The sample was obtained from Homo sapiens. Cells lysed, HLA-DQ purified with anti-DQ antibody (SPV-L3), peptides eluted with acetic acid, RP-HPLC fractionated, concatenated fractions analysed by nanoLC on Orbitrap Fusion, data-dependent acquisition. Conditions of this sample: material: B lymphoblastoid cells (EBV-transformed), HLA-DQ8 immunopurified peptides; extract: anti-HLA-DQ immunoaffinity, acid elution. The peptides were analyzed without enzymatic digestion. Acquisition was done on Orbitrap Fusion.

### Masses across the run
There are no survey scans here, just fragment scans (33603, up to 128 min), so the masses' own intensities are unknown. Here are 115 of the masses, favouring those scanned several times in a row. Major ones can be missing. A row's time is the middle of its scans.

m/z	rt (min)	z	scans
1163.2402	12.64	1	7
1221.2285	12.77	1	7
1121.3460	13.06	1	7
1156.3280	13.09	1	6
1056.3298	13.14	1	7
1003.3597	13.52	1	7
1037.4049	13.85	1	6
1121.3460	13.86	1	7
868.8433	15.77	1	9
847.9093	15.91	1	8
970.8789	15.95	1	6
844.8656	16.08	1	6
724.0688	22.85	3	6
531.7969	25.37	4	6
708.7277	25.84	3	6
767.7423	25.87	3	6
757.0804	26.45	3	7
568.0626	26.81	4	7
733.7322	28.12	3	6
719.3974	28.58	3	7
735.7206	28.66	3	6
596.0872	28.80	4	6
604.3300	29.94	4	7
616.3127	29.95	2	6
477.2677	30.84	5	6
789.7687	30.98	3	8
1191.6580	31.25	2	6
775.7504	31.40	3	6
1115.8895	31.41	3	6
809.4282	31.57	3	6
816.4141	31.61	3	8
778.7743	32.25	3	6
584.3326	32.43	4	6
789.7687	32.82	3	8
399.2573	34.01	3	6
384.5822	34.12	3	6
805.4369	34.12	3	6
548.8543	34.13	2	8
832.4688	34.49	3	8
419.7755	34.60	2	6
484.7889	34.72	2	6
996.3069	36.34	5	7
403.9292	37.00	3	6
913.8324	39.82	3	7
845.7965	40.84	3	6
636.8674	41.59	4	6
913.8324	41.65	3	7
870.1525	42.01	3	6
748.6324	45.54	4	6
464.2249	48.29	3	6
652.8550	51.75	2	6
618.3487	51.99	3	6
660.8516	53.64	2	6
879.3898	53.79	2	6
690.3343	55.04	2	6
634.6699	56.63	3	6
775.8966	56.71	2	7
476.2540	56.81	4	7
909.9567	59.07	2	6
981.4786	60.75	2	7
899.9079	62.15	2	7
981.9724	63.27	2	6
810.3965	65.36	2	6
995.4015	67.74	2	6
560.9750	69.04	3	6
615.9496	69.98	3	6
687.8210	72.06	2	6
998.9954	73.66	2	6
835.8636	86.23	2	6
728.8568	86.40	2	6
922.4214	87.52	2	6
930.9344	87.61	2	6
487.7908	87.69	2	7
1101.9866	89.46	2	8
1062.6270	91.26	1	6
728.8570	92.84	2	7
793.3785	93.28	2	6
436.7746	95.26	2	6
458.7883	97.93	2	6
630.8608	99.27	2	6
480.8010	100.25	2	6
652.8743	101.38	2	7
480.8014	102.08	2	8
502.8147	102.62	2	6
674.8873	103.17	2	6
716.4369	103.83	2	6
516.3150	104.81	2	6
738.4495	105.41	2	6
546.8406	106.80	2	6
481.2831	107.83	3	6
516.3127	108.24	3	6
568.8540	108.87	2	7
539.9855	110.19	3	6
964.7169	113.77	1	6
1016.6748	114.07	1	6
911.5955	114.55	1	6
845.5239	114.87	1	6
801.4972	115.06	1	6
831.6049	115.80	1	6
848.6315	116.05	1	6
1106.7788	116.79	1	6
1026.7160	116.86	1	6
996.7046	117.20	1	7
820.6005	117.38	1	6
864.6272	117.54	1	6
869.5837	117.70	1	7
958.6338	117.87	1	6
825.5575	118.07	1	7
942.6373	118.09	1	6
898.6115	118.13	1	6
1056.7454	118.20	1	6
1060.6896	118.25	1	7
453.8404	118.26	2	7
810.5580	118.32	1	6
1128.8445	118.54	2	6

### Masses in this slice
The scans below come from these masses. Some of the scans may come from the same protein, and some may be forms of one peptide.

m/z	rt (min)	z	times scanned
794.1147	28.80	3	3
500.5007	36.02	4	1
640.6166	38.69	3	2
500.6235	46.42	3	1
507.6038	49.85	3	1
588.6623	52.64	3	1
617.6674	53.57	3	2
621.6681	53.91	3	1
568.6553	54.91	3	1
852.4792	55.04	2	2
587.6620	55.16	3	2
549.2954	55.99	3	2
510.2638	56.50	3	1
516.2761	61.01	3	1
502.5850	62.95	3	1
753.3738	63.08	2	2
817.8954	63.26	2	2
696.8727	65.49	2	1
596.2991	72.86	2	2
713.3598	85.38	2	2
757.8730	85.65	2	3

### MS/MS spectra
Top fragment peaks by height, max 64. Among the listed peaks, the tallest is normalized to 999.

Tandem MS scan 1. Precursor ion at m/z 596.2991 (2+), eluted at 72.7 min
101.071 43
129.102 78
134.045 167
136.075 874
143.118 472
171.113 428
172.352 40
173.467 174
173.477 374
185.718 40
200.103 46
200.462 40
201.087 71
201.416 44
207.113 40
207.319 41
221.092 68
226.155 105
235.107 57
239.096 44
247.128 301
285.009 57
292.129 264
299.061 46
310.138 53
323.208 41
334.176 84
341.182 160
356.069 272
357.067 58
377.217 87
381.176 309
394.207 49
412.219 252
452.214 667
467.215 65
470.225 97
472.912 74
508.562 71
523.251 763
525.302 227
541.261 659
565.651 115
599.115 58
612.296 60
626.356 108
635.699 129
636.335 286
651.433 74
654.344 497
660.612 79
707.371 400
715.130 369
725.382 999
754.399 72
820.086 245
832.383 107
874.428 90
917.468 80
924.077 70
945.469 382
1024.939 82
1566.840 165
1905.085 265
Proposed peptide: EPTAAAIAYGLD, probability 0.75; else EPTAAALAYGLD, probability 0.25
I/L variants: identical fragment masses.
Source protein: Heat shock cognate 71 kDa protein (HSPA8, P11142) (or a close relative)
Explained peaks, assuming the first:
101.071 43 unassigned
129.102 78 unassigned
134.045 167 y1
136.075 874 Imm-Y
143.118 472 int GL-CO
171.113 428 int GL
172.352 40 unassigned
173.467 174 unassigned
173.477 374 unassigned
185.718 40 unassigned
200.103 46 unassigned
200.462 40 unassigned
201.087 71 unassigned
201.416 44 unassigned
207.113 40 int AY-CO
207.319 41 unassigned
221.092 68 int YG
226.155 105 unassigned
235.107 57 int AY
239.096 44 unassigned
247.128 301 y2
285.009 57 unassigned
292.129 264 int AYG
299.061 46 unassigned
310.138 53 b3-H2O
323.208 41 unassigned
334.176 84 int YGL
341.182 160 int PTAA
356.069 272 unassigned
357.067 58 unassigned
377.217 87 unassigned
381.176 309 b4-H2O
394.207 49 unassigned
412.219 252 int PTAAA
452.214 667 b5-H2O
467.215 65 y4
470.225 97 b5
472.912 74 unassigned
508.562 71 unassigned
523.251 763 b6-H2O
525.302 227 int PTAAAI
541.261 659 b6
565.651 115 unassigned
599.115 58 unassigned
612.296 60 unassigned
626.356 108 unassigned
635.699 129 unassigned
636.335 286 b7-H2O
651.433 74 unassigned
654.344 497 b7
660.612 79 unassigned
707.371 400 b8-H2O
715.130 369 unassigned
725.382 999 b8
754.399 72 unassigned
820.086 245 unassigned
832.383 107 unassigned
874.428 90 unassigned
917.468 80 a10
924.077 70 unassigned
945.469 382 b10
1024.939 82 unassigned
1566.840 165 unassigned
1905.085 265 unassigned

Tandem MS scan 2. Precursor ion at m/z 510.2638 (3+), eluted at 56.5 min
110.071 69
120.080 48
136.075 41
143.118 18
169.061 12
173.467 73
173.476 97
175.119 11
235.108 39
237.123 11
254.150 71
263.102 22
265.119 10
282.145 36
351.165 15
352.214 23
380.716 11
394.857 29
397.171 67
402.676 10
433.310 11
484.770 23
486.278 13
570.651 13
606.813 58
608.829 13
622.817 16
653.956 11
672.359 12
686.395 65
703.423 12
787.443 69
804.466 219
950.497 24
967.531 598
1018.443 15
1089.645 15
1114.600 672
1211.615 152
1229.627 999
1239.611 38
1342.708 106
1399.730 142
Proposed peptide: EGIDFYTSITRAR, probability 0.99
Source protein: Heat shock cognate 71 kDa protein (HSPA8, P11142) (or a close relative)
Explained peaks:
110.071 69 unassigned
120.080 48 Imm-F
136.075 41 Imm-Y
143.118 18 unassigned
169.061 12 b2-H2O
173.467 73 unassigned
173.476 97 unassigned
175.119 11 y1
235.108 39 int DF-CO
237.123 11 int YT-CO
254.150 71 unassigned
263.102 22 int DF
265.119 10 int YT
282.145 36 b3-H2O
351.165 15 unassigned
352.214 23 y6^2
380.716 11 unassigned
394.857 29 unassigned
397.171 67 b4-H2O
402.676 10 unassigned
433.310 11 unassigned
484.770 23 unassigned
486.278 13 y4-NH3
570.651 13 unassigned
606.813 58 unassigned
608.829 13 unassigned
622.817 16 unassigned
653.956 11 unassigned
672.359 12 unassigned
686.395 65 y6-NH3
703.423 12 y6
787.443 69 y7-NH3
804.466 219 y7
950.497 24 y8-NH3
967.531 598 y8
1018.443 15 unassigned
1089.645 15 unassigned
1114.600 672 y9
1211.615 152 y10-H2O
1229.627 999 y10
1239.611 38 unassigned
1342.708 106 y11
1399.730 142 y12

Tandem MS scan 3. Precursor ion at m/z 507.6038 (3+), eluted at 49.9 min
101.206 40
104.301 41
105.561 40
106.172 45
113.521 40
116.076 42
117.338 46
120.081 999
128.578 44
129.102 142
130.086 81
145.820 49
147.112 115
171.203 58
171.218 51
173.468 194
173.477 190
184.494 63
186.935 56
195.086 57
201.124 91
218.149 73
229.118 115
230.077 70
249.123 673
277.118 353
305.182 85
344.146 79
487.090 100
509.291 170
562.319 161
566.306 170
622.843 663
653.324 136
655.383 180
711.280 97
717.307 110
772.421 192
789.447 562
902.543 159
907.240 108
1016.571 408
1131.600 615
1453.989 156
Proposed peptide: FELDGGLNIEKSAK, probability 0.99
Source protein: Beta-mannosidase (MANBA, O00462)
Explained peaks:
101.206 40 unassigned
104.301 41 unassigned
105.561 40 unassigned
106.172 45 unassigned
113.521 40 unassigned
116.076 42 unassigned
117.338 46 unassigned
120.081 999 Imm-F
128.578 44 unassigned
129.102 142 y1-H2O
130.086 81 y1-NH3
145.820 49 unassigned
147.112 115 y1
171.203 58 unassigned
171.218 51 unassigned
173.468 194 unassigned
173.477 190 unassigned
184.494 63 unassigned
186.935 56 unassigned
195.086 57 unassigned
201.124 91 y2-NH3
218.149 73 y2
229.118 115 int LD
230.077 70 int DGG
249.123 673 a2
277.118 353 b2
305.182 85 y3
344.146 79 unassigned
487.090 100 unassigned
509.291 170 unassigned
562.319 161 y5
566.306 170 y11^2
622.843 663 y12^2
653.324 136 unassigned
655.383 180 unassigned
711.280 97 unassigned
717.307 110 unassigned
772.421 192 y7-NH3
789.447 562 y7
902.543 159 unassigned
907.240 108 unassigned
1016.571 408 y10
1131.600 615 y11
1453.989 156 unassigned

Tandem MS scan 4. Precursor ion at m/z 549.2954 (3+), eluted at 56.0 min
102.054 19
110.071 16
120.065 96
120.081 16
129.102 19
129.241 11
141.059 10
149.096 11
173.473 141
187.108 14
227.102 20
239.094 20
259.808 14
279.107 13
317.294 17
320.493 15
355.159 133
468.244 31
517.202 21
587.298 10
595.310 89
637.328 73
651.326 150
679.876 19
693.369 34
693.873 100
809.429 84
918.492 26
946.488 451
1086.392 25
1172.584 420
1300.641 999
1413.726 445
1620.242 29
Proposed peptide: TYRQLFHPEQLIT, probability 0.80; else TYRQIFHPEQLIT, probability 0.15
I/L variants: identical fragment masses.
Source protein: Tubulin alpha-1A chain (TUBA1A, Q71U36) (or a close relative)
Explained peaks, assuming the first:
102.054 19 y1-H2O
110.071 16 Imm-H
120.065 96 y1
120.081 16 Imm-F
129.102 19 unassigned
129.241 11 unassigned
141.059 10 unassigned
149.096 11 unassigned
173.473 141 unassigned
187.108 14 unassigned
227.102 20 int PE
239.094 20 unassigned
259.808 14 unassigned
279.107 13 unassigned
317.294 17 unassigned
320.493 15 unassigned
355.159 133 int PEQ
468.244 31 int PEQL
517.202 21 unassigned
587.298 10 unassigned
595.310 89 unassigned
637.328 73 unassigned
651.326 150 unassigned
679.876 19 unassigned
693.369 34 unassigned
693.873 100 unassigned
809.429 84 b6
918.492 26 a7
946.488 451 b7
1086.392 25 unassigned
1172.584 420 b9
1300.641 999 b10
1413.726 445 b11
1620.242 29 unassigned

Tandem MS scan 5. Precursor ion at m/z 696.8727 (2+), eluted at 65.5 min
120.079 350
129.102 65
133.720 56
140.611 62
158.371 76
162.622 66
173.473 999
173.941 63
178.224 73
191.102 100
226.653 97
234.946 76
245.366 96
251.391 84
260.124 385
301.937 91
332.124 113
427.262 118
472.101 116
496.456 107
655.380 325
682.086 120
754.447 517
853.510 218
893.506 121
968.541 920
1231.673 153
Proposed peptide: AAGDKLVVVDFSAT, probability 0.90
Source protein: Thioredoxin (TXN, P10599)
Explained peaks:
120.079 350 Imm-F
129.102 65 unassigned
133.720 56 unassigned
140.611 62 unassigned
158.371 76 unassigned
162.622 66 unassigned
173.473 999 unassigned
173.941 63 unassigned
178.224 73 unassigned
191.102 100 y2
226.653 97 unassigned
234.946 76 unassigned
245.366 96 unassigned
251.391 84 unassigned
260.124 385 y3-H2O
301.937 91 unassigned
332.124 113 unassigned
427.262 118 b9^2
472.101 116 unassigned
496.456 107 unassigned
655.380 325 b7
682.086 120 unassigned
754.447 517 b8
853.510 218 b9
893.506 121 unassigned
968.541 920 b10
1231.673 153 unassigned

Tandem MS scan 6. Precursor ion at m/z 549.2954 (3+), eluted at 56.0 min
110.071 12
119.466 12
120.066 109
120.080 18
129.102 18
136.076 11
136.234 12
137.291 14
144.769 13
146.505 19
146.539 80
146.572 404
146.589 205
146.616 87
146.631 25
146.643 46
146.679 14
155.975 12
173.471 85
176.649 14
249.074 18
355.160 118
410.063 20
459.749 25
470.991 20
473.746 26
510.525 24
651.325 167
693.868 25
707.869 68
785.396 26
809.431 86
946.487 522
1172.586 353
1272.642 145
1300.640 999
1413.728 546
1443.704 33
Proposed peptide: TYRQLFHPEQLIT, probability 0.80; else TYRQIFHPEQLIT, probability 0.15
I/L variants: identical fragment masses.
Source protein: Tubulin alpha-1A chain (TUBA1A, Q71U36) (or a close relative)
Explained peaks, assuming the first:
110.071 12 Imm-H
119.466 12 unassigned
120.066 109 y1
120.080 18 Imm-F
129.102 18 unassigned
136.076 11 Imm-Y
136.234 12 unassigned
137.291 14 unassigned
144.769 13 unassigned
146.505 19 unassigned
146.539 80 unassigned
146.572 404 unassigned
146.589 205 unassigned
146.616 87 unassigned
146.631 25 unassigned
146.643 46 unassigned
146.679 14 unassigned
155.975 12 unassigned
173.471 85 unassigned
176.649 14 unassigned
249.074 18 unassigned
355.160 118 int PEQ
410.063 20 unassigned
459.749 25 unassigned
470.991 20 unassigned
473.746 26 b7^2
510.525 24 unassigned
651.325 167 unassigned
693.868 25 unassigned
707.869 68 unassigned
785.396 26 unassigned
809.431 86 b6
946.487 522 b7
1172.586 353 b9
1272.642 145 a10
1300.640 999 b10
1413.728 546 b11
1443.704 33 unassigned

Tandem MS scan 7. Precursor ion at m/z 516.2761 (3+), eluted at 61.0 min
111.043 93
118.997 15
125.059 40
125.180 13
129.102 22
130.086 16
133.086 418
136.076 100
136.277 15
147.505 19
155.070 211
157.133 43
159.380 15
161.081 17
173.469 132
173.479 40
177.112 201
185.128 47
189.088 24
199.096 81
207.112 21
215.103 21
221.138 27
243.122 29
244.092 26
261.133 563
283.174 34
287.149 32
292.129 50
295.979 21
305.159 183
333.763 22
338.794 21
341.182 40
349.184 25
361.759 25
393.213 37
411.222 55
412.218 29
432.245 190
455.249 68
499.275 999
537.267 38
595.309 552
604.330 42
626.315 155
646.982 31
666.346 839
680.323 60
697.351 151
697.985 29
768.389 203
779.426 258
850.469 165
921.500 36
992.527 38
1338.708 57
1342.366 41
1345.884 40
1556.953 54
Proposed peptide: INEPTAAAIAYGLDK, probability 0.75; else INEPTAAALAYGLDK, probability 0.25
I/L variants: identical fragment masses.
Source protein: Heat shock cognate 71 kDa protein (HSPA8, P11142) (or a close relative)
Explained peaks, assuming the first:
111.043 93 unassigned
118.997 15 unassigned
125.059 40 unassigned
125.180 13 unassigned
129.102 22 y1-H2O
130.086 16 y1-NH3
133.086 418 unassigned
136.076 100 Imm-Y
136.277 15 unassigned
147.505 19 unassigned
155.070 211 unassigned
157.133 43 int AI-CO
159.380 15 unassigned
161.081 17 unassigned
173.469 132 unassigned
173.479 40 unassigned
177.112 201 unassigned
185.128 47 int AI
189.088 24 unassigned
199.096 81 unassigned
207.112 21 unassigned
215.103 21 unassigned
221.138 27 unassigned
243.122 29 unassigned
244.092 26 int NE
261.133 563 unassigned
283.174 34 unassigned
287.149 32 unassigned
292.129 50 int AYG
295.979 21 unassigned
305.159 183 unassigned
333.763 22 unassigned
338.794 21 unassigned
341.182 40 int PTAA
349.184 25 unassigned
361.759 25 unassigned
393.213 37 unassigned
411.222 55 unassigned
412.218 29 int PTAAA
432.245 190 y4
455.249 68 unassigned
499.275 999 unassigned
537.267 38 b5-H2O
595.309 552 y5
604.330 42 unassigned
626.315 155 b6
646.982 31 unassigned
666.346 839 y6
680.323 60 b7-NH3
697.351 151 b7
697.985 29 unassigned
768.389 203 b8
779.426 258 y7
850.469 165 y8
921.500 36 y9
992.527 38 unassigned
1338.708 57 unassigned
1342.366 41 unassigned
1345.884 40 unassigned
1556.953 54 unassigned

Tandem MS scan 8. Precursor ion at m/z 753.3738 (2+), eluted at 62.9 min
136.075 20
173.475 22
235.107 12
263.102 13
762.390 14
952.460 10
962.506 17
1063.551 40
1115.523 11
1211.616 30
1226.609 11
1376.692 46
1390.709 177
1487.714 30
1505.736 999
Proposed peptide: DFYTSITRARFE, probability 0.90
Source protein: Heat shock cognate 71 kDa protein (HSPA8, P11142) (or a close relative)
Explained peaks:
136.075 20 Imm-Y
173.475 22 unassigned
235.107 12 a2
263.102 13 b2
762.390 14 y6-NH3
952.460 10 unassigned
962.506 17 y8-NH3
1063.551 40 y9-NH3
1115.523 11 unassigned
1211.616 30 b10
1226.609 11 y10-NH3
1376.692 46 unassigned
1390.709 177 y11
1487.714 30 unassigned
1505.736 999 precursor

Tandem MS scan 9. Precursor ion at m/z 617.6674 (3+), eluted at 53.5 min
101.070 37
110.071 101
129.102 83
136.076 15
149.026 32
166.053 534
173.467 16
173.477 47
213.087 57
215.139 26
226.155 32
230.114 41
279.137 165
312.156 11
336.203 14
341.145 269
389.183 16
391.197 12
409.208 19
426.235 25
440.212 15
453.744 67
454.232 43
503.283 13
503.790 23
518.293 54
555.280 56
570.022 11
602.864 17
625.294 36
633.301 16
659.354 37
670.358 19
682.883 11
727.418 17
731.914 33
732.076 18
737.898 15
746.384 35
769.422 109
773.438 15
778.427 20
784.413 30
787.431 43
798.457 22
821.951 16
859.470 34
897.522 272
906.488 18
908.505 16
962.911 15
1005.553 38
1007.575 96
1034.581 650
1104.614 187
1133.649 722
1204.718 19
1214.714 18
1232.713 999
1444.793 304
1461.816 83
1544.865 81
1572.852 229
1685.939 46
Proposed peptide: KPPQYIAVHVVPDQLM[+15.9949], probability 0.99
Source protein: Macrophage migration inhibitory factor (MIF, P14174)
Explained peaks:
101.070 37 Imm-Q
110.071 101 Imm-H
129.102 83 unassigned
136.076 15 Imm-Y
149.026 32 unassigned
166.053 534 y1
173.467 16 unassigned
173.477 47 unassigned
213.087 57 int PD
215.139 26 y2-CH4SO
226.155 32 b2
230.114 41 unassigned
279.137 165 y2
312.156 11 int VPD
336.203 14 int VHV
341.145 269 int PDQ
389.183 16 y3-H2O
391.197 12 unassigned
409.208 19 unassigned
426.235 25 unassigned
440.212 15 int VPDQ
453.744 67 unassigned
454.232 43 int PDQL
503.283 13 unassigned
503.790 23 unassigned
518.293 54 unassigned
555.280 56 y5-CH4SO
570.022 11 unassigned
602.864 17 unassigned
625.294 36 unassigned
633.301 16 unassigned
659.354 37 unassigned
670.358 19 int PPQYIA
682.883 11 unassigned
727.418 17 b6
731.914 33 unassigned
732.076 18 unassigned
737.898 15 unassigned
746.384 35 unassigned
769.422 109 unassigned
773.438 15 unassigned
778.427 20 unassigned
784.413 30 unassigned
787.431 43 unassigned
798.457 22 b7
821.951 16 unassigned
859.470 34 unassigned
897.522 272 b8
906.488 18 unassigned
908.505 16 unassigned
962.911 15 unassigned
1005.553 38 unassigned
1007.575 96 unassigned
1034.581 650 b9
1104.614 187 unassigned
1133.649 722 b10
1204.718 19 a11
1214.714 18 b11-H2O
1232.713 999 b11
1444.793 304 b13
1461.816 83 unassigned
1544.865 81 a14
1572.852 229 b14
1685.939 46 b15

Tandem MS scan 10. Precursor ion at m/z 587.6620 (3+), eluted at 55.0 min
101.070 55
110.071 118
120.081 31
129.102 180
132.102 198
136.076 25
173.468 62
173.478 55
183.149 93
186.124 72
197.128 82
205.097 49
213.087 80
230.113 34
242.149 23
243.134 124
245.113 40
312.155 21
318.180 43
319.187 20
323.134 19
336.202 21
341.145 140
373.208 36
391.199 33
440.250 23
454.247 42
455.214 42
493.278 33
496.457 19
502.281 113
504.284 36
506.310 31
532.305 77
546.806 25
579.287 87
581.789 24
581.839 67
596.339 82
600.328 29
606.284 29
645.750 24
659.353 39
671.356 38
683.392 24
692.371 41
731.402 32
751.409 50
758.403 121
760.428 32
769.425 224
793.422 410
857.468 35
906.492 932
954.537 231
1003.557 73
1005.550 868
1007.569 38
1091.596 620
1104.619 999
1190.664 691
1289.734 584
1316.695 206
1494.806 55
Proposed peptide: GKPPQYIAVHVVPDQL, probability 0.99
Source protein: Macrophage migration inhibitory factor (MIF, P14174)
Explained peaks:
101.070 55 Imm-Q
110.071 118 Imm-H
120.081 31 unassigned
129.102 180 unassigned
132.102 198 y1
136.076 25 Imm-Y
173.468 62 unassigned
173.478 55 unassigned
183.149 93 unassigned
186.124 72 b2
197.128 82 int VP
205.097 49 unassigned
213.087 80 int PD
230.113 34 unassigned
242.149 23 y2-H2O
243.134 124 y2-NH3
245.113 40 unassigned
312.155 21 int VPD
318.180 43 unassigned
319.187 20 unassigned
323.134 19 unassigned
336.202 21 int VHV
341.145 140 int PDQ
373.208 36 unassigned
391.199 33 unassigned
440.250 23 unassigned
454.247 42 unassigned
455.214 42 y4-NH3
493.278 33 unassigned
496.457 19 unassigned
502.281 113 unassigned
504.284 36 unassigned
506.310 31 unassigned
532.305 77 unassigned
546.806 25 unassigned
579.287 87 unassigned
581.789 24 unassigned
581.839 67 unassigned
596.339 82 unassigned
600.328 29 unassigned
606.284 29 unassigned
645.750 24 unassigned
659.353 39 unassigned
671.356 38 unassigned
683.392 24 unassigned
692.371 41 unassigned
731.402 32 unassigned
751.409 50 b14^2
758.403 121 unassigned
760.428 32 unassigned
769.425 224 unassigned
793.422 410 unassigned
857.468 35 unassigned
906.492 932 unassigned
954.537 231 b9
1003.557 73 unassigned
1005.550 868 unassigned
1007.569 38 unassigned
1091.596 620 b10
1104.619 999 unassigned
1190.664 691 b11
1289.734 584 b12
1316.695 206 unassigned
1494.806 55 unassigned

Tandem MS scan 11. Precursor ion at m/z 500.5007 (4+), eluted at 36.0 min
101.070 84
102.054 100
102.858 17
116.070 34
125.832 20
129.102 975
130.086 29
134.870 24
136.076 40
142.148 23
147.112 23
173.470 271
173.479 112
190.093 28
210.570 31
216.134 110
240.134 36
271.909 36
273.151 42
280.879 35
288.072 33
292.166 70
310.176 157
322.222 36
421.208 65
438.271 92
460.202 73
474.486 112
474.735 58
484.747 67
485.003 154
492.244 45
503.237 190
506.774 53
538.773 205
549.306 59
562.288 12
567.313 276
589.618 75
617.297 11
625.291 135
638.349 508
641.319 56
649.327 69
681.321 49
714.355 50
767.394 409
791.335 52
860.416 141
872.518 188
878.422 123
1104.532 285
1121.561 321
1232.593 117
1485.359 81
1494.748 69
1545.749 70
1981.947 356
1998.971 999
Proposed peptide: SKEDIERM[+15.9949]VQEAEKYK, probability 0.99
Source protein: Heat shock cognate 71 kDa protein (HSPA8, P11142)
Explained peaks:
101.070 84 Imm-Q
102.054 100 Imm-E
102.858 17 unassigned
116.070 34 unassigned
125.832 20 unassigned
129.102 975 y1-H2O
130.086 29 y1-NH3
134.870 24 unassigned
136.076 40 Imm-Y
142.148 23 unassigned
147.112 23 y1
173.470 271 unassigned
173.479 112 unassigned
190.093 28 unassigned
210.570 31 unassigned
216.134 110 b2
240.134 36 unassigned
271.909 36 unassigned
273.151 42 unassigned
280.879 35 unassigned
288.072 33 unassigned
292.166 70 y2-H2O
310.176 157 y2
322.222 36 unassigned
421.208 65 b7-NH3^2
438.271 92 y3
460.202 73 b4
474.486 112 unassigned
474.735 58 unassigned
484.747 67 unassigned
485.003 154 unassigned
492.244 45 int AEKY
503.237 190 b8^2
506.774 53 unassigned
538.773 205 unassigned
549.306 59 y4-H2O
562.288 12 unassigned
567.313 276 y4
589.618 75 unassigned
617.297 11 unassigned
625.291 135 unassigned
638.349 508 y5
641.319 56 unassigned
649.327 69 y10^2
681.321 49 b11^2
714.355 50 unassigned
767.394 409 y6
791.335 52 unassigned
860.416 141 unassigned
872.518 188 unassigned
878.422 123 y7-NH3
1104.532 285 b9
1121.561 321 unassigned
1232.593 117 b10
1485.359 81 unassigned
1494.748 69 unassigned
1545.749 70 unassigned
1981.947 356 unassigned
1998.971 999 precursor

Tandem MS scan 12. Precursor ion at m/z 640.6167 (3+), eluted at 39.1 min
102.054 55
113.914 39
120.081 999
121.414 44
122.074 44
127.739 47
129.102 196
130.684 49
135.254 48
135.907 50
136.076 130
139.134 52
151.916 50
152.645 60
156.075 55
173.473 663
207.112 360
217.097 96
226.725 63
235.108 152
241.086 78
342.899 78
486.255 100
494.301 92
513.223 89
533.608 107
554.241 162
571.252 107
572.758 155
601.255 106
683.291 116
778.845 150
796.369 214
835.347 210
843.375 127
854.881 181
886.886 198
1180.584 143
Proposed peptide: FSEAREDM[+15.9949]AALEKDYE, probability 0.90
Source protein: Tubulin alpha-1A chain (TUBA1A, Q71U36) (or a close relative)
Explained peaks:
102.054 55 Imm-E
113.914 39 unassigned
120.081 999 Imm-F
121.414 44 unassigned
122.074 44 unassigned
127.739 47 unassigned
129.102 196 unassigned
130.684 49 unassigned
135.254 48 unassigned
135.907 50 unassigned
136.076 130 Imm-Y
139.134 52 unassigned
151.916 50 unassigned
152.645 60 unassigned
156.075 55 unassigned
173.473 663 unassigned
207.112 360 a2
217.097 96 b2-H2O
226.725 63 unassigned
235.108 152 b2
241.086 78 unassigned
342.899 78 unassigned
486.255 100 int LEKD
494.301 92 unassigned
513.223 89 unassigned
533.608 107 unassigned
554.241 162 y4
571.252 107 unassigned
572.758 155 unassigned
601.255 106 unassigned
683.291 116 y5
778.845 150 y13^2
796.369 214 y6
835.347 210 b7
843.375 127 y14^2
854.881 181 unassigned
886.886 198 b15^2
1180.584 143 unassigned

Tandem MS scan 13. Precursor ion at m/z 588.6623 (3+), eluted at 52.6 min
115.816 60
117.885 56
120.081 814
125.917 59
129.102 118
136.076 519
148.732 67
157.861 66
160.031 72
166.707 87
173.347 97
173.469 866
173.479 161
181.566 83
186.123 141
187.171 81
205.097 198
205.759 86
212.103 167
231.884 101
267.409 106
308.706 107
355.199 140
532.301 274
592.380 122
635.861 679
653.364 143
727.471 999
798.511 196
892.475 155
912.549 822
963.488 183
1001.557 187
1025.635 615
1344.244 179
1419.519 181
Proposed peptide: FGYNTGVINAPEKIIK, probability 0.90
Source protein: Solute carrier family 2, facilitated glucose transporter member 3 (SLC2A3, P11169)
Explained peaks:
115.816 60 unassigned
117.885 56 unassigned
120.081 814 Imm-F
125.917 59 unassigned
129.102 118 y1-H2O
136.076 519 Imm-Y
148.732 67 unassigned
157.861 66 unassigned
160.031 72 unassigned
166.707 87 unassigned
173.347 97 unassigned
173.469 866 unassigned
173.479 161 unassigned
181.566 83 unassigned
186.123 141 unassigned
187.171 81 unassigned
205.097 198 b2
205.759 86 unassigned
212.103 167 unassigned
231.884 101 unassigned
267.409 106 unassigned
308.706 107 unassigned
355.199 140 int PEK
532.301 274 unassigned
592.380 122 unassigned
635.861 679 unassigned
653.364 143 unassigned
727.471 999 y6
798.511 196 y7
892.475 155 unassigned
912.549 822 y8
963.488 183 unassigned
1001.557 187 unassigned
1025.635 615 y9
1344.244 179 unassigned
1419.519 181 unassigned

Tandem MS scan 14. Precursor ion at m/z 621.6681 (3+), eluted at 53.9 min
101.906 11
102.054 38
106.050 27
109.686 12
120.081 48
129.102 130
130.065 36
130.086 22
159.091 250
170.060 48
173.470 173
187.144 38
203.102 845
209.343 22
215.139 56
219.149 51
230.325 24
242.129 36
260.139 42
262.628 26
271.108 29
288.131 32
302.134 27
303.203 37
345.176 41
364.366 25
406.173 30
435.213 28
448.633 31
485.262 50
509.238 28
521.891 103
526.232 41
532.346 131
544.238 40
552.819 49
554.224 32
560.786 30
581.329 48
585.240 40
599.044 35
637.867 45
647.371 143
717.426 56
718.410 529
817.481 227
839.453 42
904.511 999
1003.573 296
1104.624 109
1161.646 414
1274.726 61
Proposed peptide: WTDSVLGTVSVADTKGVK, probability 0.99
Source protein: Low-density lipoprotein receptor (LDLR, P01130)
Explained peaks:
101.906 11 unassigned
102.054 38 unassigned
106.050 27 unassigned
109.686 12 unassigned
120.081 48 unassigned
129.102 130 y1-H2O
130.065 36 unassigned
130.086 22 y1-NH3
159.091 250 Imm-W
170.060 48 unassigned
173.470 173 unassigned
187.144 38 unassigned
203.102 845 unassigned
209.343 22 unassigned
215.139 56 unassigned
219.149 51 unassigned
230.325 24 unassigned
242.129 36 unassigned
260.139 42 a2
262.628 26 unassigned
271.108 29 unassigned
288.131 32 b2
302.134 27 int DSV
303.203 37 y3
345.176 41 int DTK
364.366 25 unassigned
406.173 30 unassigned
435.213 28 unassigned
448.633 31 unassigned
485.262 50 unassigned
509.238 28 unassigned
521.891 103 unassigned
526.232 41 unassigned
532.346 131 y5
544.238 40 unassigned
552.819 49 y11^2
554.224 32 unassigned
560.786 30 unassigned
581.329 48 y12^2
585.240 40 unassigned
599.044 35 unassigned
637.867 45 y13^2
647.371 143 y6
717.426 56 unassigned
718.410 529 y7
817.481 227 y8
839.453 42 unassigned
904.511 999 y9
1003.573 296 y10
1104.624 109 y11
1161.646 414 y12
1274.726 61 y13

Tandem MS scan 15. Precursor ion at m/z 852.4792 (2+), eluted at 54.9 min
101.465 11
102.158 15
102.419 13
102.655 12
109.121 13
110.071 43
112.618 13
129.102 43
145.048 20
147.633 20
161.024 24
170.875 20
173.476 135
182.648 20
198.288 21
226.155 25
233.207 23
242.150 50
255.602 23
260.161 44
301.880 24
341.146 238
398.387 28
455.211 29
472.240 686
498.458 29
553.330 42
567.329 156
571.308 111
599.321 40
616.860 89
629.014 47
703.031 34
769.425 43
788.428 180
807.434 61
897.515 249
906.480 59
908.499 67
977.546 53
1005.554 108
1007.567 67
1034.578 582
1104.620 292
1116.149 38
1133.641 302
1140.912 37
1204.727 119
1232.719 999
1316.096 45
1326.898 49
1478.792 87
Against scan 10, the neutral mass is about 57.02 Da lighter. Shifted by that mass: scan 10's b9 to 897.515 (b8 here), b10 to 1034.578 (b9 here), b11 to 1133.641 (b10 here), b12 to 1232.719 (b11 here).
Proposed peptide: KPPQYIAVHVVPDQL, probability 0.99
Source protein: Macrophage migration inhibitory factor (MIF, P14174)
Explained peaks:
101.465 11 unassigned
102.158 15 unassigned
102.419 13 unassigned
102.655 12 unassigned
109.121 13 unassigned
110.071 43 Imm-H
112.618 13 unassigned
129.102 43 unassigned
145.048 20 unassigned
147.633 20 unassigned
161.024 24 unassigned
170.875 20 unassigned
173.476 135 unassigned
182.648 20 unassigned
198.288 21 unassigned
226.155 25 b2
233.207 23 unassigned
242.150 50 y2-H2O
255.602 23 unassigned
260.161 44 y2
301.880 24 unassigned
341.146 238 int PDQ
398.387 28 unassigned
455.211 29 y4-NH3
472.240 686 y4
498.458 29 unassigned
553.330 42 unassigned
567.329 156 b10^2
571.308 111 y5
599.321 40 int PPQYI
616.860 89 b11^2
629.014 47 unassigned
703.031 34 unassigned
769.425 43 unassigned
788.428 180 y14^2
807.434 61 y7
897.515 249 b8
906.480 59 unassigned
908.499 67 unassigned
977.546 53 y9
1005.554 108 unassigned
1007.567 67 unassigned
1034.578 582 b9
1104.620 292 unassigned
1116.149 38 unassigned
1133.641 302 b10
1140.912 37 unassigned
1204.727 119 unassigned
1232.719 999 b11
1316.096 45 unassigned
1326.898 49 unassigned
1478.792 87 y13

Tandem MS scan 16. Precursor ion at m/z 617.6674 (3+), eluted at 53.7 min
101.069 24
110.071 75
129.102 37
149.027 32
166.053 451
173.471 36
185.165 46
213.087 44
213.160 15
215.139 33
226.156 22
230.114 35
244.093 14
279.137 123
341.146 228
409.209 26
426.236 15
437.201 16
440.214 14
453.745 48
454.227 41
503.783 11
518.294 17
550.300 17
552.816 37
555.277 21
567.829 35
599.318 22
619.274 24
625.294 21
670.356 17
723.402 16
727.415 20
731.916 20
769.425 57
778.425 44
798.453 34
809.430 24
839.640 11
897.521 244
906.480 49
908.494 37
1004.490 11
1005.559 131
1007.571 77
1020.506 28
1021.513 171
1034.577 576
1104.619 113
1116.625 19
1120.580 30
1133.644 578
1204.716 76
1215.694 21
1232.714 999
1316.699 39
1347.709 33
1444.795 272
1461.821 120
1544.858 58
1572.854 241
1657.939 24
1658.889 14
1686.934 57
The same precursor as scan 9 and at about the same time. The peaks in common include scan 9's b8, b9, b10, b11, b13, b14, y1 and y2.
Proposed peptide: KPPQYIAVHVVPDQLM[+15.9949], probability 0.99
Source protein: Macrophage migration inhibitory factor (MIF, P14174)
Explained peaks:
101.069 24 unassigned
110.071 75 Imm-H
129.102 37 unassigned
149.027 32 unassigned
166.053 451 y1
173.471 36 unassigned
185.165 46 unassigned
213.087 44 int PD
213.160 15 unassigned
215.139 33 y2-CH4SO
226.156 22 b2
230.114 35 unassigned
244.093 14 int DQ
279.137 123 y2
341.146 228 int PDQ
409.209 26 unassigned
426.236 15 unassigned
437.201 16 unassigned
440.214 14 int VPDQ
453.745 48 unassigned
454.227 41 int PDQL
503.783 11 unassigned
518.294 17 unassigned
550.300 17 unassigned
552.816 37 unassigned
555.277 21 y5-CH4SO
567.829 35 unassigned
599.318 22 int PPQYI
619.274 24 y5
625.294 21 unassigned
670.356 17 int PPQYIA
723.402 16 unassigned
727.415 20 b6
731.916 20 unassigned
769.425 57 unassigned
778.425 44 b14-NH3^2
798.453 34 b7
809.430 24 unassigned
839.640 11 unassigned
897.521 244 b8
906.480 49 unassigned
908.494 37 unassigned
1004.490 11 unassigned
1005.559 131 unassigned
1007.571 77 unassigned
1020.506 28 unassigned
1021.513 171 unassigned
1034.577 576 b9
1104.619 113 unassigned
1116.625 19 b10-NH3
1120.580 30 unassigned
1133.644 578 b10
1204.716 76 a11
1215.694 21 b11-NH3
1232.714 999 b11
1316.699 39 unassigned
1347.709 33 unassigned
1444.795 272 b13
1461.821 120 unassigned
1544.858 58 a14
1572.854 241 b14
1657.939 24 unassigned
1658.889 14 y15-CH4SO
1686.934 57 unassigned

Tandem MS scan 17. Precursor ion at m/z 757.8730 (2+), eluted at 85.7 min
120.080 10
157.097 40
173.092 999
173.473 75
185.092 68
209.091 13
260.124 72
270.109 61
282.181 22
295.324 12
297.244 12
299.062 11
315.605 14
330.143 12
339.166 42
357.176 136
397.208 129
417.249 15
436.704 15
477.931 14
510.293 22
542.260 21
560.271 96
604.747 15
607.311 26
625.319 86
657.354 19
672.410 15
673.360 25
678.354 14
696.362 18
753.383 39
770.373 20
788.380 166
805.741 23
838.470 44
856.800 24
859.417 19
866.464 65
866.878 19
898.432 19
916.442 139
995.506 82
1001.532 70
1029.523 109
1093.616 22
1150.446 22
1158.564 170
Proposed peptide: YPALDLDAGLEPSPG, probability 0.99
Source protein: Interleukin-21 receptor (IL21R, Q9HBE5)
Explained peaks:
120.080 10 unassigned
157.097 40 int PS-CO
173.092 999 y2
173.473 75 unassigned
185.092 68 int PS
209.091 13 unassigned
260.124 72 y3
270.109 61 unassigned
282.181 22 int PAL
295.324 12 unassigned
297.244 12 unassigned
299.062 11 unassigned
315.605 14 unassigned
330.143 12 unassigned
339.166 42 y4-H2O
357.176 136 y4
397.208 129 int PALD
417.249 15 unassigned
436.704 15 unassigned
477.931 14 unassigned
510.293 22 int PALDL
542.260 21 b5-H2O
560.271 96 b5
604.747 15 unassigned
607.311 26 unassigned
625.319 86 int PALDLD
657.354 19 unassigned
672.410 15 unassigned
673.360 25 b6
678.354 14 unassigned
696.362 18 unassigned
753.383 39 unassigned
770.373 20 b7-H2O
788.380 166 b7
805.741 23 unassigned
838.470 44 unassigned
856.800 24 unassigned
859.417 19 b8
866.464 65 unassigned
866.878 19 unassigned
898.432 19 b9-H2O
916.442 139 b9
995.506 82 unassigned
1001.532 70 a10
1029.523 109 b10
1093.616 22 unassigned
1150.446 22 unassigned
1158.564 170 b11

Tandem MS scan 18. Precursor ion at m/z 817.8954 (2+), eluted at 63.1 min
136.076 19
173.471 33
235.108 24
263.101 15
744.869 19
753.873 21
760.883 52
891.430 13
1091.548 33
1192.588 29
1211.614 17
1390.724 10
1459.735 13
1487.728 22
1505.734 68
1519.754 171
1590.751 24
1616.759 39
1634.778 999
Compared with scan 8, the neutral mass is about 129.04 Da heavier. The peaks in common include that scan's b2 and b10. Shifted by that mass: that scan's y11 to 1519.754 (y12 here).
Proposed peptide: DFYTSITRARFEE, probability 0.90
Source protein: Heat shock cognate 71 kDa protein (HSPA8, P11142) (or a close relative)
Explained peaks:
136.076 19 Imm-Y
173.471 33 unassigned
235.108 24 a2
263.101 15 b2
744.869 19 unassigned
753.873 21 unassigned
760.883 52 unassigned
891.430 13 y7-NH3
1091.548 33 y9-NH3
1192.588 29 y10-NH3
1211.614 17 b10
1390.724 10 unassigned
1459.735 13 a12
1487.728 22 b12
1505.734 68 unassigned
1519.754 171 y12
1590.751 24 unassigned
1616.759 39 unassigned
1634.778 999 precursor

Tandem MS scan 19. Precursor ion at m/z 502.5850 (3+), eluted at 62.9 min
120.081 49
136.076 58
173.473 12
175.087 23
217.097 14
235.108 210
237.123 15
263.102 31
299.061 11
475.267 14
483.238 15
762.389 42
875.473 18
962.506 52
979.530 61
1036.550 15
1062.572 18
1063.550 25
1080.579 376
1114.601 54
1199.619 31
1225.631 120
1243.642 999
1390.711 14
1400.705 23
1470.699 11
Proposed peptide: DFYTSITRARFE, probability 0.90
Source protein: Heat shock cognate 71 kDa protein (HSPA8, P11142) (or a close relative)
Explained peaks:
120.081 49 Imm-F
136.076 58 Imm-Y
173.473 12 unassigned
175.087 23 unassigned
217.097 14 unassigned
235.108 210 a2
237.123 15 unassigned
263.102 31 b2
299.061 11 unassigned
475.267 14 unassigned
483.238 15 unassigned
762.389 42 y6-NH3
875.473 18 y7-NH3
962.506 52 y8-NH3
979.530 61 y8
1036.550 15 unassigned
1062.572 18 y9-H2O
1063.550 25 y9-NH3
1080.579 376 y9
1114.601 54 unassigned
1199.619 31 unassigned
1225.631 120 y10-H2O
1243.642 999 y10
1390.711 14 y11
1400.705 23 unassigned
1470.699 11 unassigned

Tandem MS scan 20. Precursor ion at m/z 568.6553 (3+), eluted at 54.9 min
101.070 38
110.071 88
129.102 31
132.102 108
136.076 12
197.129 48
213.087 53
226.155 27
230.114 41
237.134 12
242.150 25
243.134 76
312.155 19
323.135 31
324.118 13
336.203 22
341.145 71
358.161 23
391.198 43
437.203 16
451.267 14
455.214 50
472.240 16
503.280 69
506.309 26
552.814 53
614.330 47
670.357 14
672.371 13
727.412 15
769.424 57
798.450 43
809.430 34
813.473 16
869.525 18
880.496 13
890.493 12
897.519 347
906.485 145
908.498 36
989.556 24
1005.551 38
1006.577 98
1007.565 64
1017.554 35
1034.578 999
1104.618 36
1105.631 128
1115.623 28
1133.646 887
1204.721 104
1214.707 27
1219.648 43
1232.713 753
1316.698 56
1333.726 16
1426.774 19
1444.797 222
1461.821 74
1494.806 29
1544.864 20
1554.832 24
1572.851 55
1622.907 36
Same neutral mass as scan 15, at another charge and at about the same time. The peaks in common include that scan's b2, b8, b9, b10, b11 and y4.
Proposed peptide: KPPQYIAVHVVPDQL, probability 0.99
Source protein: Macrophage migration inhibitory factor (MIF, P14174)
Explained peaks:
101.070 38 Imm-Q
110.071 88 Imm-H
129.102 31 unassigned
132.102 108 y1
136.076 12 Imm-Y
197.129 48 int VP
213.087 53 int PD
226.155 27 b2
230.114 41 unassigned
237.134 12 int VH
242.150 25 y2-H2O
243.134 76 y2-NH3
312.155 19 int VPD
323.135 31 unassigned
324.118 13 unassigned
336.203 22 int VHV
341.145 71 int PDQ
358.161 23 y3-NH3
391.198 43 unassigned
437.203 16 unassigned
451.267 14 b4
455.214 50 y4-NH3
472.240 16 y4
503.280 69 unassigned
506.309 26 unassigned
552.814 53 unassigned
614.330 47 b5
670.357 14 int PPQYIA
672.371 13 int PQYIAV
727.412 15 b6
769.424 57 unassigned
798.450 43 b7
809.430 34 unassigned
813.473 16 unassigned
869.525 18 a8
880.496 13 b8-NH3
890.493 12 unassigned
897.519 347 b8
906.485 145 unassigned
908.498 36 unassigned
989.556 24 unassigned
1005.551 38 unassigned
1006.577 98 a9
1007.565 64 unassigned
1017.554 35 b9-NH3
1034.578 999 b9
1104.618 36 unassigned
1105.631 128 unassigned
1115.623 28 unassigned
1133.646 887 b10
1204.721 104 a11
1214.707 27 b11-H2O
1219.648 43 unassigned
1232.713 753 b11
1316.698 56 unassigned
1333.726 16 unassigned
1426.774 19 b13-H2O
1444.797 222 b13
1461.821 74 unassigned
1494.806 29 unassigned
1544.864 20 a14
1554.832 24 b14-H2O
1572.851 55 b14
1622.907 36 unassigned

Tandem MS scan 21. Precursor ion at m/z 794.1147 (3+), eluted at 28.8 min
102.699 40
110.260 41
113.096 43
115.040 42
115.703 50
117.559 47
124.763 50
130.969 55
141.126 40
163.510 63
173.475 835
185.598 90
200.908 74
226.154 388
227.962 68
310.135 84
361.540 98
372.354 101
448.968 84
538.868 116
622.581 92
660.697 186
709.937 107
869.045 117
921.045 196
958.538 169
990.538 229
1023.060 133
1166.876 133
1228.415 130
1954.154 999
Proposed peptide: none found

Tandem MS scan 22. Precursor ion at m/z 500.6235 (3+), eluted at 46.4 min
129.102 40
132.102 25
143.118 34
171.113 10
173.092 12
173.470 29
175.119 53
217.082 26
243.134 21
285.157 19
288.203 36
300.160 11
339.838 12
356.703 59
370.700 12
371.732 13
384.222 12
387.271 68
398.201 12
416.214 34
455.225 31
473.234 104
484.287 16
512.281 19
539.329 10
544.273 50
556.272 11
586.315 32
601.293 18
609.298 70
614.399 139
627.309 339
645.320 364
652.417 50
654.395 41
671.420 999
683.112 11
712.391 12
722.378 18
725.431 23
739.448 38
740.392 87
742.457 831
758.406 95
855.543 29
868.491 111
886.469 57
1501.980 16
Proposed peptide: ATKDAGTIAGLNVLR, probability 0.95
Source protein: Heat shock cognate 71 kDa protein (HSPA8, P11142)
Explained peaks:
129.102 40 unassigned
132.102 25 unassigned
143.118 34 int GL-CO
171.113 10 int GL
173.092 12 b2
173.470 29 unassigned
175.119 53 y1
217.082 26 unassigned
243.134 21 unassigned
285.157 19 int GLN
288.203 36 y2
300.160 11 unassigned
339.838 12 unassigned
356.703 59 unassigned
370.700 12 b8-H2O^2
371.732 13 y7^2
384.222 12 int GLNV
387.271 68 y3
398.201 12 b4-H2O
416.214 34 b4
455.225 31 unassigned
473.234 104 unassigned
484.287 16 y4-NH3
512.281 19 unassigned
539.329 10 unassigned
544.273 50 b6
556.272 11 unassigned
586.315 32 unassigned
601.293 18 unassigned
609.298 70 unassigned
614.399 139 y5
627.309 339 b7-H2O
645.320 364 b7
652.417 50 unassigned
654.395 41 y6-NH3
671.420 999 y6
683.112 11 unassigned
712.391 12 unassigned
722.378 18 unassigned
725.431 23 y7-NH3
739.448 38 unassigned
740.392 87 b8-H2O
742.457 831 y7
758.406 95 b8
855.543 29 y8
868.491 111 unassigned
886.469 57 b10
1501.980 16 unassigned

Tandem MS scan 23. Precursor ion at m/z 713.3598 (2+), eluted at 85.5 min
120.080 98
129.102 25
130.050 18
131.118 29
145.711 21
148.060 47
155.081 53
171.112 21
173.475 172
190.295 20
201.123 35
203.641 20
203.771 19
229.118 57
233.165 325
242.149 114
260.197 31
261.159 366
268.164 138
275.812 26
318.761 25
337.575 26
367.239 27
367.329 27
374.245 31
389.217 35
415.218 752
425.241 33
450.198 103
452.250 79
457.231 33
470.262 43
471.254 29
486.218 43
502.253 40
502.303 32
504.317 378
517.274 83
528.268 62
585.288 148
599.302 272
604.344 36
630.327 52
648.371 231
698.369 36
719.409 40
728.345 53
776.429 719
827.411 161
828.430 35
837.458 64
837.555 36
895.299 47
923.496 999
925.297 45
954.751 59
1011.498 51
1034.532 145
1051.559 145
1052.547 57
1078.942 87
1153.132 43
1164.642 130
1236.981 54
Proposed peptide: LDLDAGLEPSPGLE, probability 0.99
Source protein: Interleukin-21 receptor (IL21R, Q9HBE5)
Explained peaks:
120.080 98 unassigned
129.102 25 unassigned
130.050 18 y1-H2O
131.118 29 unassigned
145.711 21 unassigned
148.060 47 y1
155.081 53 unassigned
171.112 21 unassigned
173.475 172 unassigned
190.295 20 unassigned
201.123 35 a2
203.641 20 unassigned
203.771 19 unassigned
229.118 57 b2
233.165 325 unassigned
242.149 114 int AGL
260.197 31 unassigned
261.159 366 unassigned
268.164 138 int PGL
275.812 26 unassigned
318.761 25 unassigned
337.575 26 unassigned
367.239 27 unassigned
367.329 27 unassigned
374.245 31 unassigned
389.217 35 unassigned
415.218 752 y4
425.241 33 unassigned
450.198 103 unassigned
452.250 79 int PSPGL
457.231 33 b4
470.262 43 unassigned
471.254 29 unassigned
486.218 43 unassigned
502.253 40 y5
502.303 32 unassigned
504.317 378 unassigned
517.274 83 unassigned
528.268 62 b5
585.288 148 b6
599.302 272 y6
604.344 36 unassigned
630.327 52 unassigned
648.371 231 unassigned
698.369 36 b7
719.409 40 unassigned
728.345 53 y7
776.429 719 unassigned
827.411 161 b8
828.430 35 unassigned
837.458 64 unassigned
837.555 36 unassigned
895.299 47 unassigned
923.496 999 unassigned
925.297 45 unassigned
954.751 59 unassigned
1011.498 51 b10
1034.532 145 unassigned
1051.559 145 unassigned
1052.547 57 unassigned
1078.942 87 unassigned
1153.132 43 unassigned
1164.642 130 unassigned
1236.981 54 unassigned

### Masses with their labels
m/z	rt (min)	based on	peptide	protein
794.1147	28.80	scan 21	not assigned	-
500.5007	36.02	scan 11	SKEDIERM[+15.9949]VQEAEKYK	HSPA8
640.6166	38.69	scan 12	FSEAREDM[+15.9949]AALEKDYE	TUBA1A (or a close relative)
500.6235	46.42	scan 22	ATKDAGTIAGLNVLR	HSPA8
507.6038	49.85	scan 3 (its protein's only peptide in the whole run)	FELDGGLNIEKSAK	MANBA (rests on one peptide)
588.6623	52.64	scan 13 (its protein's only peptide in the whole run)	FGYNTGVINAPEKIIK	SLC2A3 (rests on one peptide)
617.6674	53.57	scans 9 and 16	KPPQYIAVHVVPDQLM[+15.9949]	MIF
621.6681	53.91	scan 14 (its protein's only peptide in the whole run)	WTDSVLGTVSVADTKGVK	LDLR (rests on one peptide)
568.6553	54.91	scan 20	KPPQYIAVHVVPDQL	MIF
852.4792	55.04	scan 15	KPPQYIAVHVVPDQL	MIF
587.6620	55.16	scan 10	GKPPQYIAVHVVPDQL	MIF
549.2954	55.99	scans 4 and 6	TYRQLFHPEQLIT (I or L uncertain)	TUBA1A (or a close relative)
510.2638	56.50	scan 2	EGIDFYTSITRAR	HSPA8 (or a close relative)
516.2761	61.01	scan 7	INEPTAAAIAYGLDK (I or L uncertain)	HSPA8 (or a close relative)
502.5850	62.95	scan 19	DFYTSITRARFE	HSPA8 (or a close relative)
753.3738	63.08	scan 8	DFYTSITRARFE	HSPA8 (or a close relative)
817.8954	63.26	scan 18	DFYTSITRARFEE	HSPA8 (or a close relative)
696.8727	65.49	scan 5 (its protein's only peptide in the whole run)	AAGDKLVVVDFSAT	TXN (rests on one peptide)
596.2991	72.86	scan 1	EPTAAAIAYGLD (I or L uncertain)	HSPA8 (or a close relative)
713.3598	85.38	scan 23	LDLDAGLEPSPGLE	IL21R
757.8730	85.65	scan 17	YPALDLDAGLEPSPG	IL21R

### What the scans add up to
- Scans 1, 2, 7, 8, 11, 18, 19 and 22: 7 peptides of Heat shock cognate 71 kDa protein (HSPA8, P11142). These scans cover residues 157-171, 173-187, 289-304 and 511-526 of its 646 residues. 5 of the peptides could also come from a close relative.
- Scans 4, 6 and 12: 2 peptides of Tubulin alpha-1A chain (TUBA1A, Q71U36). These scans cover residues 82-94 and 418-433 of its 451 residues. Each could also come from a close relative.
- Scans 9, 10, 15, 16 and 20: 3 peptides of Macrophage migration inhibitory factor (MIF, P14174). These scans cover residues 32-48 of its 115 residues.
- Scans 17 and 23: 2 peptides of Interleukin-21 receptor (IL21R, Q9HBE5). These scans cover residues 399-415 of its 538 residues.